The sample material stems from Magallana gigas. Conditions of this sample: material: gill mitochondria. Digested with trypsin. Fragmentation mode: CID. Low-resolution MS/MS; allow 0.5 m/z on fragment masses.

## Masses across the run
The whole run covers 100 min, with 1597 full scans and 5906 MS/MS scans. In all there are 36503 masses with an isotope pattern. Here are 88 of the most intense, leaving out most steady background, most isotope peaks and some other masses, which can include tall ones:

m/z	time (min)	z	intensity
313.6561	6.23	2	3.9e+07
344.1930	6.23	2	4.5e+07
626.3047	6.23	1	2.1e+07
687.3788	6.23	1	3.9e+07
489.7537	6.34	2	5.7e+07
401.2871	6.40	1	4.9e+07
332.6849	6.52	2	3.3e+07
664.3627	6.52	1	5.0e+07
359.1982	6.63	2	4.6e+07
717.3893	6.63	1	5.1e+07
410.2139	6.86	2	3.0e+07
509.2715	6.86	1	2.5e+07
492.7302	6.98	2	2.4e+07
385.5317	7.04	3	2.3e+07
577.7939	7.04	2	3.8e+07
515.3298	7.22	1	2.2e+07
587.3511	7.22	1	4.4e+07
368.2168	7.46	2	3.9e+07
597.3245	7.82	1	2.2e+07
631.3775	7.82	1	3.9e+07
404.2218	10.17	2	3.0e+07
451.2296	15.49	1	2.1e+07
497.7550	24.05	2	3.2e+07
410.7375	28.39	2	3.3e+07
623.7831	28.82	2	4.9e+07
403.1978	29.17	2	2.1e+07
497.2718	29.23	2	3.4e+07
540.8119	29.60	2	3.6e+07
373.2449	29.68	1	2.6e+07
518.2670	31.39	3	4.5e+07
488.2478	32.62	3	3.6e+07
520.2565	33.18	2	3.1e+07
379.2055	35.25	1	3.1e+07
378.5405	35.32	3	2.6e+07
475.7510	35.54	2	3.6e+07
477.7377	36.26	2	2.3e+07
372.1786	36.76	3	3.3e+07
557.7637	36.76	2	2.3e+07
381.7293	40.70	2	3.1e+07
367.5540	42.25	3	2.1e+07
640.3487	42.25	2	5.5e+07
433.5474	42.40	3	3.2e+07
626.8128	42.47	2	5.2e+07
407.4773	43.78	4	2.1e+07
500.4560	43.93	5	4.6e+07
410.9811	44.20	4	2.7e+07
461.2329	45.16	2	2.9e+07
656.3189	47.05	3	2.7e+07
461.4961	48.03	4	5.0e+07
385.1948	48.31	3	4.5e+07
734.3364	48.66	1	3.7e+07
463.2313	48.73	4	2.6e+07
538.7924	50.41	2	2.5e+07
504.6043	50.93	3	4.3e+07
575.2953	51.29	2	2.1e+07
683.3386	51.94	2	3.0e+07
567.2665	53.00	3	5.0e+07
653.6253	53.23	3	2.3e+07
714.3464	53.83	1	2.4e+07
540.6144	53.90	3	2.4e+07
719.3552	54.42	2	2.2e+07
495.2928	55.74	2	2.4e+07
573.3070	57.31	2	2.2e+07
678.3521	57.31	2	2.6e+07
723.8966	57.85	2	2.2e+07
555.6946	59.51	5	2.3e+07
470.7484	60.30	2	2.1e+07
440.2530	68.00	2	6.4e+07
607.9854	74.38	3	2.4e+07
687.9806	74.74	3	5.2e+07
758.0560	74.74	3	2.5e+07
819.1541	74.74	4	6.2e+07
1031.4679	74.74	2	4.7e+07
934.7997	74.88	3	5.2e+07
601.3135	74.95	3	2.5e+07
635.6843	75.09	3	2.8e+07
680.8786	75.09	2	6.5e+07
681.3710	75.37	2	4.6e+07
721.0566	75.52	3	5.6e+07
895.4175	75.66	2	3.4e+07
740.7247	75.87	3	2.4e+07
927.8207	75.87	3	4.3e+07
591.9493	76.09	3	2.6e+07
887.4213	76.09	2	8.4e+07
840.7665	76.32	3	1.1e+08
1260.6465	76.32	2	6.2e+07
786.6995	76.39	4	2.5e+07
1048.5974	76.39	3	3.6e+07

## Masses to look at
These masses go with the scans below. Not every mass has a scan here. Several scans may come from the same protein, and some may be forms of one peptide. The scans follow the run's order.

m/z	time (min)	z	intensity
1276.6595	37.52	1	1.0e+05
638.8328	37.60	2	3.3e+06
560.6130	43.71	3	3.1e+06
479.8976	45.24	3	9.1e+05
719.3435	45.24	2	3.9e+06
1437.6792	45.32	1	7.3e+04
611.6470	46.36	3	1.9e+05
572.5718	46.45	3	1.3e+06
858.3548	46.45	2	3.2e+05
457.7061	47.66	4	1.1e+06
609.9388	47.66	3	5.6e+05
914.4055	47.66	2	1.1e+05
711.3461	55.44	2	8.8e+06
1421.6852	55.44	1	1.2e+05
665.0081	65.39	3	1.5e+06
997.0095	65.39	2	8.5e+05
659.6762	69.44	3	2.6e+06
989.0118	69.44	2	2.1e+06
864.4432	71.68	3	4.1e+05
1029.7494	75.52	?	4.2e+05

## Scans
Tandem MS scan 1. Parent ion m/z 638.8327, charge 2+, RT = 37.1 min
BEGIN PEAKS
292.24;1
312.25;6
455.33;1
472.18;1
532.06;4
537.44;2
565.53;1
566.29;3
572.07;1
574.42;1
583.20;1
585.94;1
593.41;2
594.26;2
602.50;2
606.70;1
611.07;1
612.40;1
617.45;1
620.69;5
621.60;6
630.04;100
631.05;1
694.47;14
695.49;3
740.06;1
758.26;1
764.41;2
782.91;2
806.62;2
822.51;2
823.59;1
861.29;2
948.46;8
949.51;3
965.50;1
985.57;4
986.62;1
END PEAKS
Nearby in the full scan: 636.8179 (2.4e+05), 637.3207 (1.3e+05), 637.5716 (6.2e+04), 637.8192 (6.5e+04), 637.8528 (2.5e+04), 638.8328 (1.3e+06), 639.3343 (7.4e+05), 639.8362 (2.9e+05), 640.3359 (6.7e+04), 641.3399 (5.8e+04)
Candidate: QYYKPPTSPPV, 99%
From: Protein MIX23 (A0A8W8J305, Magallana gigas)
Matched peaks:
312.25  y3
566.29  b4-NH3
630.04  precursor-H2O 2+
694.47  y7
695.49  y7 13C
822.51  y8
823.59  y8 13C
948.46  b8-NH3
949.51  b8-NH3 13C
985.57  y9
986.62  y9 13C

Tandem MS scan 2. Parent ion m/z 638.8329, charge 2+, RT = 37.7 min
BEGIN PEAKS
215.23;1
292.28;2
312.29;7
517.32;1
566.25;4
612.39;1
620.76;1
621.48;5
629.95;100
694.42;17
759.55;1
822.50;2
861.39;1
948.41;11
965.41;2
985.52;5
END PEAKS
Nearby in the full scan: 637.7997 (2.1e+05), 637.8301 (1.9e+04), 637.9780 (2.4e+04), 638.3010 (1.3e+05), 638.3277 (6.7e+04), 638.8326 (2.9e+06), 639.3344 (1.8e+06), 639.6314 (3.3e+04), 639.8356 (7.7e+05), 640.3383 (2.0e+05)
Same precursor as scan 1. Recurring here: scan 1's y3, y7, y8 and y9.
Candidate: QYYKPPTSPPV, 99%
From: Protein MIX23 (A0A8W8J305, Magallana gigas)
Matched peaks:
215.23  y2
312.29  y3
566.25  b4-NH3
629.95  precursor-H2O 2+
694.42  y7
822.50  y8
948.41  b8-NH3
985.52  y9

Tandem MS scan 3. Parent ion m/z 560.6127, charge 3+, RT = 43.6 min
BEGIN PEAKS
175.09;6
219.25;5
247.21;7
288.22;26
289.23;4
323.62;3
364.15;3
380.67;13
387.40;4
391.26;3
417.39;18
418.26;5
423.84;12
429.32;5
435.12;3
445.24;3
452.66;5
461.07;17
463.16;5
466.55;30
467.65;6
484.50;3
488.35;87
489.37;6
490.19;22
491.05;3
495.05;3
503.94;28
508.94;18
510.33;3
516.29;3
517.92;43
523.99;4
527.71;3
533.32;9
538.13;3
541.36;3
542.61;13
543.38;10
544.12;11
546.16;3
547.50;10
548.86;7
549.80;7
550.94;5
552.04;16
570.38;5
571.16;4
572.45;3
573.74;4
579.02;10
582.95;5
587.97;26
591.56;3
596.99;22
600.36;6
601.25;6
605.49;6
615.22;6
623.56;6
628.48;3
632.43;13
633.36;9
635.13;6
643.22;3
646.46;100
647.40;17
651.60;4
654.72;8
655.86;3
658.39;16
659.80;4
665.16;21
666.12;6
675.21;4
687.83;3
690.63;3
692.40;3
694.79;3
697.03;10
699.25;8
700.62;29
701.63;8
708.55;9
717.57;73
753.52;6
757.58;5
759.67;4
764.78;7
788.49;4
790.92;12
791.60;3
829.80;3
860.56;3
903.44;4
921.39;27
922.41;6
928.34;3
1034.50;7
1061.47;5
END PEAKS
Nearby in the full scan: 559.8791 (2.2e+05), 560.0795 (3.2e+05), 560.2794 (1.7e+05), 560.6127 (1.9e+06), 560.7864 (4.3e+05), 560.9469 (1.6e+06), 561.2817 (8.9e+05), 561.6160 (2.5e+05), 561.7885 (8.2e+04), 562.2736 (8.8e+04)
Candidate: VFDKDGSGDISAAELR, 99%
From: a variant or close relative of Calmodulin (CGI_10006479, K1QFB2, Magallana gigas)
Matched peaks:
175.09  y1
247.21  b2
288.22  y2
417.39  y3
418.26  y3 13C
461.07  b9 2+
466.55  y9 2+
488.35  y4
489.37  y4 13C
490.19  b4
491.05  b4 13C
508.94  b10-H2O 2+
517.92  b10 2+
587.97  b12-H2O 2+
596.99  b12 2+
632.43  b13 2+
646.46  y6
647.40  y6 13C
697.03  b14 2+
708.55  y14-H2O 2+
717.57  y14 2+
790.92  y15 2+
921.39  b9
922.41  b9 13C
1034.50  b10

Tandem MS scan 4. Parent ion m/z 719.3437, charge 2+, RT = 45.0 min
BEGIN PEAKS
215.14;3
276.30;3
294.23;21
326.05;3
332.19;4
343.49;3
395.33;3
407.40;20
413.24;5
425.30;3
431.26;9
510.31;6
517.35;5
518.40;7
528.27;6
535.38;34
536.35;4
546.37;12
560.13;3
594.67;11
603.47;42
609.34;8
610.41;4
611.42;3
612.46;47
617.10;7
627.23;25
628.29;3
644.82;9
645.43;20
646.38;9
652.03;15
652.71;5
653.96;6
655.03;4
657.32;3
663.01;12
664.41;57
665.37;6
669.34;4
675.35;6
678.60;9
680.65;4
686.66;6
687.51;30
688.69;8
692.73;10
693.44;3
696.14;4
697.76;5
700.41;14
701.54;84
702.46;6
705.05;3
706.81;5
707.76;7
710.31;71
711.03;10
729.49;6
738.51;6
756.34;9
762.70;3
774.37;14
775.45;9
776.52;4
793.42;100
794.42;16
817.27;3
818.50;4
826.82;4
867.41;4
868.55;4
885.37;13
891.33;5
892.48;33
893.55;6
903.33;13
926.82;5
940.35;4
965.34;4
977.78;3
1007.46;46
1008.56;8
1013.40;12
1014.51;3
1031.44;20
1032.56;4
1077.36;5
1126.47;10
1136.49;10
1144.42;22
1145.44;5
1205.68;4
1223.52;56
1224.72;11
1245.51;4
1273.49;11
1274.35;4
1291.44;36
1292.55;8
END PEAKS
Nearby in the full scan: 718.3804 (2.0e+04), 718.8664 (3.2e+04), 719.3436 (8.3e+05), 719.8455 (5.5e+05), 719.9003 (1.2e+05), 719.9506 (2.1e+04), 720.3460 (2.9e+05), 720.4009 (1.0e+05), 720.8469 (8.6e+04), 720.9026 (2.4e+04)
Candidate: LTSEDVEEQIM(ox)K, 99%
From: Small ribosomal subunit protein uS15 (A0A8W8N791, Magallana gigas)
Matched peaks:
215.14  b2
294.23  y2
407.40  y3
413.24  b4-H2O
431.26  b4
517.35  y4-H2O
528.27  b5-H2O
535.38  y4
536.35  y4 13C
546.37  b5
603.47  y10-H2O 2+
612.46  y10 2+
627.23  b6-H2O
628.29  b6-H2O 13C
645.43  b6
646.38  b6 13C
663.01  y11 2+
664.41  y5
665.37  y5 13C
710.31  precursor-H2O 2+
756.34  b7-H2O
774.37  b7
775.45  b7 13C
793.42  y6
794.42  y6 13C
885.37  b8-H2O
892.48  y7
893.55  y7 13C
903.33  b8
1007.46  y8
1008.56  y8 13C
1013.40  b9-H2O
1031.44  b9
1032.56  b9 13C
1126.47  b10-H2O
1136.49  y9
1144.42  b10
1145.44  b10 13C
1205.68  y10-H2O
1223.52  y10
1273.49  b11-H2O
1274.35  b11-H2O 13C
1291.44  b11
1292.55  b11 13C

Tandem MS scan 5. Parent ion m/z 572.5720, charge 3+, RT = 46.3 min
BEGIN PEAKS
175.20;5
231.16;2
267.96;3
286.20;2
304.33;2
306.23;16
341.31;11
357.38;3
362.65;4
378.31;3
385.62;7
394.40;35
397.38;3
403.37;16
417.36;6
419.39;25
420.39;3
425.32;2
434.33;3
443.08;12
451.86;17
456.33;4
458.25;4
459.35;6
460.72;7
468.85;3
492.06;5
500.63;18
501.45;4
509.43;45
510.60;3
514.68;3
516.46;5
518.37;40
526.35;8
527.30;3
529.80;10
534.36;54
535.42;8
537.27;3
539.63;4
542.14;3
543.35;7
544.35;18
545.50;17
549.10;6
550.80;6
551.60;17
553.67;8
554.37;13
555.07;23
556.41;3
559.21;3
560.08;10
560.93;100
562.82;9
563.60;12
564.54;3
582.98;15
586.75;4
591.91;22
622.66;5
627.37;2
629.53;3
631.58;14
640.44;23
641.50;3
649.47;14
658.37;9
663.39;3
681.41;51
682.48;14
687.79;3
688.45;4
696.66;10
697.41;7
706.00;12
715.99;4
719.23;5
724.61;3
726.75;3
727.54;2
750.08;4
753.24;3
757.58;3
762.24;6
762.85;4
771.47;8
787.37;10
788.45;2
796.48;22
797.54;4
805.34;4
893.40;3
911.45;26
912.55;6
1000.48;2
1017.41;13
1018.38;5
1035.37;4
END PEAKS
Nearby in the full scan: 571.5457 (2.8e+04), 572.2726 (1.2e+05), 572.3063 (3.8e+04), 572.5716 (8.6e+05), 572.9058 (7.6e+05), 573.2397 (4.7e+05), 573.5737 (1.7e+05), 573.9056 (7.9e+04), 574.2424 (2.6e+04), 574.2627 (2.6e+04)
Candidate: EREENM(ox)DDFDLMR, 99%
From: Protein MIX23 (A0A8W8J305, Magallana gigas)
Matched peaks:
175.20  y1
286.20  b2
306.23  y2
341.31  y5 2+
394.40  b6-H2O 2+
403.37  b6 2+
419.39  y3
420.39  y3 13C
451.86  b7-H2O 2+
456.33  y7 2+
460.72  b7 2+
509.43  b8-H2O 2+
518.37  b8 2+
526.35  b4-H2O
529.80  y8 2+ or y12 3+
534.36  y4
535.42  y4 13C
544.35  b4
582.98  b9-H2O 2+
591.91  b9 2+
640.44  b10-H2O 2+ or b5-H2O
649.47  b10 2+
658.37  b5
663.39  y5-H2O
681.41  y5
682.48  y5 13C
706.00  b11 2+
715.99  y11 2+
771.47  b12 2+
787.37  b6-H2O
788.45  b6-H2O 13C
796.48  y6
797.54  y6 13C
805.34  b6
911.45  y7
912.55  y7 13C
1017.41  b8-H2O
1035.37  b8

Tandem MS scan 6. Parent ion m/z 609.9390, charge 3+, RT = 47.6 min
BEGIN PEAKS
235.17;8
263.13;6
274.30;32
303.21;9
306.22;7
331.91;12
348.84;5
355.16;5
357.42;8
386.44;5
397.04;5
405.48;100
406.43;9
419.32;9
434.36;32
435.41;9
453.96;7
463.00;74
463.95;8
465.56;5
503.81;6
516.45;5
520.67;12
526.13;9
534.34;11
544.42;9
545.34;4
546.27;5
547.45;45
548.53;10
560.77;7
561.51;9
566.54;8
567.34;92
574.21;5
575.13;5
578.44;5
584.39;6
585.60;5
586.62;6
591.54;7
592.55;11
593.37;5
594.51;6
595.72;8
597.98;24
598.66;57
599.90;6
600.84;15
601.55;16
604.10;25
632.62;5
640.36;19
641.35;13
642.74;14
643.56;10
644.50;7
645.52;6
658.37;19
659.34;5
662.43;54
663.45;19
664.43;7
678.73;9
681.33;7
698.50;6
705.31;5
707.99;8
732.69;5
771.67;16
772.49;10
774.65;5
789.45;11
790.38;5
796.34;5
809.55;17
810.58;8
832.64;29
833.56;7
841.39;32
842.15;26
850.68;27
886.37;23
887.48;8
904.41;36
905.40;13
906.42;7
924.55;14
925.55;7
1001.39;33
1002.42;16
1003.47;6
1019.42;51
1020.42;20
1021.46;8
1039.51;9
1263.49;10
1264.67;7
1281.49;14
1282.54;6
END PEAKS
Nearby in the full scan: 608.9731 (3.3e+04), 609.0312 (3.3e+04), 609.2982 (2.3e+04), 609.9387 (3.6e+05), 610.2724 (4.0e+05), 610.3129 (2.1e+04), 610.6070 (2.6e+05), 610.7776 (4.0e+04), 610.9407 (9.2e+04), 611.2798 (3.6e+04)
Candidate: EREENMDDFDLMRK, 99%
From: Protein MIX23 (A0A8W8J305, Magallana gigas)
Matched peaks:
274.30  y4 2+
303.21  y2
331.91  y5 2+
405.48  y6 2+
434.36  y3
435.41  y3 13C
463.00  y7 2+
520.67  y8 2+
544.42  b4
547.45  y4
548.53  y4 13C
567.34  y13 3+
604.10  precursor-H2O 3+
640.36  b5-H2O
642.74  y10 2+
658.37  b5
659.34  b5 13C
662.43  y5
663.45  y5 13C
789.45  b6
790.38  b6 13C
809.55  y6
810.58  y6 13C
832.64  b13-H2O 2+
841.39  b13 2+
886.37  b7-H2O
887.48  b7-H2O 13C
904.41  b7
905.40  b7 13C
924.55  y7
925.55  y7 13C
1019.42  b8
1020.42  b8 13C
1039.51  y8
1281.49  b10
1282.54  b10 13C

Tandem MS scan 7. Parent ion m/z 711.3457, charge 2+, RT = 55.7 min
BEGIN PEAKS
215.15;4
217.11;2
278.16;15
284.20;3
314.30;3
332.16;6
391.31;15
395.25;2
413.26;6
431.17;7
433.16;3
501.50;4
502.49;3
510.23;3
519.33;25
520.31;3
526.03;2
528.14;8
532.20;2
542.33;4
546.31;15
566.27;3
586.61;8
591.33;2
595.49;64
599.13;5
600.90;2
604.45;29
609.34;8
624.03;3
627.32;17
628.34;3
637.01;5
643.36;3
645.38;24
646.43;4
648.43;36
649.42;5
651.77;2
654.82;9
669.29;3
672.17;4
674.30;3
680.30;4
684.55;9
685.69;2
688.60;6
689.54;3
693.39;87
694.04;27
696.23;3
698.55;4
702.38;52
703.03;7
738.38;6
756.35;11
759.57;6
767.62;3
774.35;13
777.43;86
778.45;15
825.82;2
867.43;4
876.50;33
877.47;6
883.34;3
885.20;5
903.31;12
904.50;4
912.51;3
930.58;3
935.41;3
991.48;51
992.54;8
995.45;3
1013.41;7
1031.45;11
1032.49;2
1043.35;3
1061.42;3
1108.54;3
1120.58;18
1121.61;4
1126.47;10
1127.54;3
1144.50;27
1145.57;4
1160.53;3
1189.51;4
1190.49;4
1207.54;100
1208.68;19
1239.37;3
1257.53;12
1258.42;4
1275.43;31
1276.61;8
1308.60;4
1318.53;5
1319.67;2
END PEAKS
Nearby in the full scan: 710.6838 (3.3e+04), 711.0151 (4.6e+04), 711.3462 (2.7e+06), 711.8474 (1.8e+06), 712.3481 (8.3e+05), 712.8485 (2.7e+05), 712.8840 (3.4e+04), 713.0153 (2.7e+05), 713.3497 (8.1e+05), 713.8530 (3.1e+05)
Relative to scan 4, this peptide measures about 16.00 Da lighter. The peaks in common include scan 4's b2, b4, b5, b6, b7, b8, b9 and b10. Moved by the same mass: scan 4's b11 to 1275.43, y2 to 278.16, y3 to 391.31, y4 to 519.33, y5 to 648.43.
Candidate: LTSEDVEEQIMK, 99%
From: Small ribosomal subunit protein uS15 (A0A8W8N791, Magallana gigas)
Matched peaks:
215.15  b2
278.16  y2
284.20  b3-H2O
391.31  y3
413.26  b4-H2O
431.17  b4
519.33  y4
520.31  y4 13C
528.14  b5-H2O
546.31  b5
595.49  y10-H2O 2+
604.45  y10 2+
627.32  b6-H2O
628.34  b6-H2O 13C
645.38  b6
646.43  b6 13C
648.43  y5
649.42  y5 13C
654.82  y11 2+
702.38  precursor-H2O 2+
756.35  b7-H2O
774.35  b7
777.43  y6
778.45  y6 13C
876.50  y7
877.47  y7 13C
903.31  b8
904.50  b8 13C
991.48  y8
992.54  y8 13C
1013.41  b9-H2O
1031.45  b9
1032.49  b9 13C
1120.58  y9
1121.61  y9 13C
1126.47  b10-H2O
1144.50  b10
1145.57  b10 13C
1189.51  y10-H2O
1207.54  y10
1208.68  y10 13C
1257.53  b11-H2O
1258.42  b11-H2O 13C
1275.43  b11
1276.61  b11 13C
1308.60  y11

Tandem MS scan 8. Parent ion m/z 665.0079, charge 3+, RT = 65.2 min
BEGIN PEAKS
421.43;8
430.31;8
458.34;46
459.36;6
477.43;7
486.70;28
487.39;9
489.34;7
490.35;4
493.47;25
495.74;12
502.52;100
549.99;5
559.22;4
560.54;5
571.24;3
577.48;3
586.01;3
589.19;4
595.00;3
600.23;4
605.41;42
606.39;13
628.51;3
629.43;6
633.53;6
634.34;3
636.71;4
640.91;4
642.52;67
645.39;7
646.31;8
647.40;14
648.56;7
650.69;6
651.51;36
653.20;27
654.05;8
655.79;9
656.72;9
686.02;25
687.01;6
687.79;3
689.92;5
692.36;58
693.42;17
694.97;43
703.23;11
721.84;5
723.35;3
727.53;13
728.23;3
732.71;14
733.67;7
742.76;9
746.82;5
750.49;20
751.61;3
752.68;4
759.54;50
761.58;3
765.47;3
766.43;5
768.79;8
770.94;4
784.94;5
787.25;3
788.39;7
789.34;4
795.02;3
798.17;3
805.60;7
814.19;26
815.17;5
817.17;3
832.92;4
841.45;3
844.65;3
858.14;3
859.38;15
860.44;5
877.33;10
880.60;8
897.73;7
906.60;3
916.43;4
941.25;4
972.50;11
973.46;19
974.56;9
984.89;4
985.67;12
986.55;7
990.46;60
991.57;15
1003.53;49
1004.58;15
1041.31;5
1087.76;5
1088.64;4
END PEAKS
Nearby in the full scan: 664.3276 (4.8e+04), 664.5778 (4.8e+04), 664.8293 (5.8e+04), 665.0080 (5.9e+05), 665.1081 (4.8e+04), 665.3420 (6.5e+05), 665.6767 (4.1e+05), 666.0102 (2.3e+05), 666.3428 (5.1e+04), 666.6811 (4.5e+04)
Candidate: IM(ox)NTLNSSLPTISFPADR, 99%
From: Protein MIX23 (A0A8W8J305, Magallana gigas)
Matched peaks:
458.34  y4
459.36  y4 13C
493.47  y9-H2O 2+
495.74  b9 2+
502.52  y9 2+
605.41  y5
606.39  y5 13C
642.52  b12-H2O 2+
651.51  b12 2+
686.02  b13-H2O 2+
692.36  y6
693.42  y6 13C
694.97  b13 2+
703.23  b6 or y13 2+
759.54  y14 2+
768.79  b14 2+
859.38  b8-H2O
877.33  b8
906.60  y8
972.50  b9-H2O
990.46  b9
991.57  b9 13C
1003.53  y9
1004.58  y9 13C

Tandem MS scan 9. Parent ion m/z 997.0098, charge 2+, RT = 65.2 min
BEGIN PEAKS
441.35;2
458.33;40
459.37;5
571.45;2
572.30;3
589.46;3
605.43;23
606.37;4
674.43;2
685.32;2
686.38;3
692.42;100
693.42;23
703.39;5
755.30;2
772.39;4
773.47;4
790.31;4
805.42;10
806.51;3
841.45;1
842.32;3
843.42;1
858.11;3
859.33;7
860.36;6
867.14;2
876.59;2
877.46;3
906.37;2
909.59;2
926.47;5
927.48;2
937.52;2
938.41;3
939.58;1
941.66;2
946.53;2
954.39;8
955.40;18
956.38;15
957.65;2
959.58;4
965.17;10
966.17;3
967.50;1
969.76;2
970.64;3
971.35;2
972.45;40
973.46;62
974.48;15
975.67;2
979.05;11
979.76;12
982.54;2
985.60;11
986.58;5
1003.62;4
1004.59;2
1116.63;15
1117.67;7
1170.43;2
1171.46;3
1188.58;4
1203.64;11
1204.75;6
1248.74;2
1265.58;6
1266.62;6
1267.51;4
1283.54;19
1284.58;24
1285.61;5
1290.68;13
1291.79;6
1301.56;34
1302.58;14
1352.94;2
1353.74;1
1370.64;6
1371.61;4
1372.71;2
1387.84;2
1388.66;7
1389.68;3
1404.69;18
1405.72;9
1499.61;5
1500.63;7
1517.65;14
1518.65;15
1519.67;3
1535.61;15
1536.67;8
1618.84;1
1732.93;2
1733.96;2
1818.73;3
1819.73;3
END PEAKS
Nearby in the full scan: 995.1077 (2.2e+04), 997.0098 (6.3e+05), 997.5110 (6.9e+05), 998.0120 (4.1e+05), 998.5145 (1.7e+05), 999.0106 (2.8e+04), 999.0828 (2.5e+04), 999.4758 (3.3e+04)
Same neutral mass as scan 8, at another charge and at about the same time. Shared peaks include scan 8's b8, y4, y5, y6, y8 and y9.
Candidate: IM(ox)NTLNSSLPTISFPADR, 99%
From: Protein MIX23 (A0A8W8J305, Magallana gigas)
Matched peaks:
441.35  y4-NH3
458.33  y4
571.45  b5-H2O
572.30  b5-NH3
589.46  b5
605.43  y5
606.37  y5 13C
686.38  b6-NH3
692.42  y6
693.42  y6 13C
703.39  b6
772.39  b7-H2O
790.31  b7
805.42  y7
806.51  y7 13C
859.33  b8-H2O
867.14  y16 2+
877.46  b8
906.37  y8
972.45  b9-H2O
973.46  b9-NH3
974.48  b9-NH3 13C
985.60  y9-H2O
1003.62  y9
1004.59  y9 13C
1116.63  y10
1117.67  y10 13C
1171.46  b11-NH3
1188.58  b11
1203.64  y11
1204.75  y11 13C
1283.54  b12-H2O
1284.58  b12-NH3
1285.61  b12-NH3 13C
1290.68  y12
1291.79  y12 13C
1301.56  b12
1302.58  b12 13C
1370.64  b13-H2O
1388.66  b13
1389.68  b13 13C
1404.69  y13
1405.72  y13 13C
1517.65  y14
1518.65  b14-NH3
1519.67  b14-NH3 13C
1535.61  b14
1536.67  b14 13C
1732.93  y16
1733.96  y16 13C
1818.73  b17
1819.73  b17 13C

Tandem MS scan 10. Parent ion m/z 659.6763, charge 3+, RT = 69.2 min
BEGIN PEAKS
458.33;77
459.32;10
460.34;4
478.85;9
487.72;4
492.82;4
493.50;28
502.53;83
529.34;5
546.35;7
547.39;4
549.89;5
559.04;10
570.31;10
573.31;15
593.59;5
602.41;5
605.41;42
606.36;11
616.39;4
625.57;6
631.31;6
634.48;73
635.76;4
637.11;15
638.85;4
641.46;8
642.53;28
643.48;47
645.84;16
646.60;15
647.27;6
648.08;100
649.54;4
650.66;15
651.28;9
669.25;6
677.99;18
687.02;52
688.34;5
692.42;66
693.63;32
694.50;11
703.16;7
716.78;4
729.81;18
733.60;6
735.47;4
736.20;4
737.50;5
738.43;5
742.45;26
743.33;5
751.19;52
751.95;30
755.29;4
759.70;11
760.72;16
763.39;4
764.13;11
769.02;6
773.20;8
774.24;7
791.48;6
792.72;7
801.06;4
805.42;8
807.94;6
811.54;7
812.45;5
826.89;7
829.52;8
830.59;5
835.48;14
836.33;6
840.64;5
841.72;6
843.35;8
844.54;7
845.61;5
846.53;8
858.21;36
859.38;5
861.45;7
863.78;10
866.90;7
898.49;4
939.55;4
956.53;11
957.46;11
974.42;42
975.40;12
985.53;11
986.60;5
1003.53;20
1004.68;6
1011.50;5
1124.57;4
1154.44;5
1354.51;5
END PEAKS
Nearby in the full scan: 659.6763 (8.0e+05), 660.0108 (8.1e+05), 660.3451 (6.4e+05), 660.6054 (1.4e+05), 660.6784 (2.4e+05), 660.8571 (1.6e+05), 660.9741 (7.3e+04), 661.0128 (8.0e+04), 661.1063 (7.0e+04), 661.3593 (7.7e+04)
Compared with scan 8, the neutral mass is about 15.99 Da lighter. Recurring here: scan 8's y4, y5, y6, y9, y9 2+ and y14 2+. Moved by the same mass, divided by the ion's charge: that scan's b8 to 861.45, b9 to 974.42, b12 2+ to 643.48, b13 2+ to 687.02, b14 2+ to 760.72.
Candidate: IMNTLNSSLPTISFPADR, 99%
From: Protein MIX23 (A0A8W8J305, Magallana gigas)
Matched peaks:
458.33  y4
459.32  y4 13C
478.85  b9-H2O 2+
493.50  y9-H2O 2+
502.53  y9 2+
559.04  y10 2+
573.31  b5
602.41  y11 2+
605.41  y5
606.36  y5 13C
634.48  b12-H2O 2+
643.48  b12 2+
645.84  y12 2+
677.99  b13-H2O 2+
687.02  b13 2+
692.42  y6
759.70  y14 2+
760.72  b14 2+
805.42  y7
835.48  b16-H2O 2+
861.45  b8
866.90  y16 2+
956.53  b9-H2O
974.42  b9
975.40  b9 13C
1003.53  y9
1004.68  y9 13C

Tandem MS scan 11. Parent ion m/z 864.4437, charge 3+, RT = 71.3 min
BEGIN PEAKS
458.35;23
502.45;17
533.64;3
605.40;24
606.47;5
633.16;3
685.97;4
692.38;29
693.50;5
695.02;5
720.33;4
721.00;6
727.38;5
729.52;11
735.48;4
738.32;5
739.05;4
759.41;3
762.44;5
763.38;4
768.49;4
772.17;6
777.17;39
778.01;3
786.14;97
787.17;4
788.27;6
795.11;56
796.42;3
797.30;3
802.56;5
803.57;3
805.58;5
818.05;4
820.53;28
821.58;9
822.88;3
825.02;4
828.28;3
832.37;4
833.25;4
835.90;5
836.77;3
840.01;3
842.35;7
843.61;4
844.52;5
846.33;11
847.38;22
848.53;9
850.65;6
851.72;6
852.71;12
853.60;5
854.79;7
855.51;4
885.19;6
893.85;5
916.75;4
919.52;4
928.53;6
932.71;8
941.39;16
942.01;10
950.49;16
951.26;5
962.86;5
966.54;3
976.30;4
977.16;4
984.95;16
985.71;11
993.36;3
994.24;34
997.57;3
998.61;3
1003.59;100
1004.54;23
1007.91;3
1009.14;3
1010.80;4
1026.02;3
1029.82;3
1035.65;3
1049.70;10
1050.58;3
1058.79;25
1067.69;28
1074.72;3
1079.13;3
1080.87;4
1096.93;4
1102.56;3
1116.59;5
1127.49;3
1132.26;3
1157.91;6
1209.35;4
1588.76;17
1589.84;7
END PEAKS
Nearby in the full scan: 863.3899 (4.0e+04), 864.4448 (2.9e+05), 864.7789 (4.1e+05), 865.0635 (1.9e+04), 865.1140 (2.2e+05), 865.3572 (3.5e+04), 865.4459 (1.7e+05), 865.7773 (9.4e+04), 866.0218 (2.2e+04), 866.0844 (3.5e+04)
Against scan 9, the neutral mass is about 598.30 Da heavier. Shared peaks include scan 9's y4, y5, y6, y7 and y9.
Candidate: LVDDRIM(ox)NTLNSSLPTISFPADR, 99%
From: Protein MIX23 (A0A8W8J305, Magallana gigas)
Matched peaks:
458.35  y4
502.45  y9 2+
605.40  y5
606.47  y5 13C
692.38  y6
693.50  y6 13C
729.52  b13-H2O 2+
759.41  y14 2+
786.14  b14-H2O 2+
795.11  b14 2+
805.58  y7
843.61  b15 2+
950.49  b17 2+
994.24  b18 2+
1003.59  y9
1004.54  y9 13C
1058.79  b19-H2O 2+
1067.69  b19 2+
1074.72  b9
1588.76  b14
1589.84  b14 13C

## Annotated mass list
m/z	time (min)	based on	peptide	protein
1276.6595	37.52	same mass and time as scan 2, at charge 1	QYYKPPTSPPV	Protein MIX23 (A0A8W8J305)
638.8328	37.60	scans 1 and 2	QYYKPPTSPPV	Protein MIX23 (A0A8W8J305)
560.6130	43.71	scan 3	VFDKDGSGDISAAELR	a variant or close relative of Calmodulin (K1QFB2)
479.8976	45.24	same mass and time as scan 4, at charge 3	LTSEDVEEQIM(ox)K	Small ribosomal subunit protein uS15 (A0A8W8N791)
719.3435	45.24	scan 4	LTSEDVEEQIM(ox)K	Small ribosomal subunit protein uS15 (A0A8W8N791)
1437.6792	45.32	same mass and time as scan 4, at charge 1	LTSEDVEEQIM(ox)K	Small ribosomal subunit protein uS15 (A0A8W8N791)
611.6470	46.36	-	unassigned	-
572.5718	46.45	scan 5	EREENM(ox)DDFDLMR	Protein MIX23 (A0A8W8J305)
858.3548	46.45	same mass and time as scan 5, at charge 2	EREENM(ox)DDFDLMR	Protein MIX23 (A0A8W8J305)
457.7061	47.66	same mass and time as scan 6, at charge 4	EREENMDDFDLMRK	Protein MIX23 (A0A8W8J305)
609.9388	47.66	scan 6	EREENMDDFDLMRK	Protein MIX23 (A0A8W8J305)
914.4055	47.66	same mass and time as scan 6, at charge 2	EREENMDDFDLMRK	Protein MIX23 (A0A8W8J305)
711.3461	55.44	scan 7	LTSEDVEEQIMK	Small ribosomal subunit protein uS15 (A0A8W8N791)
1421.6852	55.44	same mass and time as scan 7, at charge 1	LTSEDVEEQIMK	Small ribosomal subunit protein uS15 (A0A8W8N791)
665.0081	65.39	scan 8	IM(ox)NTLNSSLPTISFPADR	Protein MIX23 (A0A8W8J305)
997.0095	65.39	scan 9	IM(ox)NTLNSSLPTISFPADR	Protein MIX23 (A0A8W8J305)
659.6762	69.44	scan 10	IMNTLNSSLPTISFPADR	Protein MIX23 (A0A8W8J305)
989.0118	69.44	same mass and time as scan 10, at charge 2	IMNTLNSSLPTISFPADR	Protein MIX23 (A0A8W8J305)
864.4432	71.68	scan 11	LVDDRIM(ox)NTLNSSLPTISFPADR	Protein MIX23 (A0A8W8J305)
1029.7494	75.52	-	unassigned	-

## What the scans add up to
- Scans 1, 2, 5, 6, 8, 9, 10 and 11: 5 peptides of Protein MIX23 (A0A8W8J305, Magallana gigas). These scans cover residues 32-54, 93-106 and 141-151 of its 151 residues.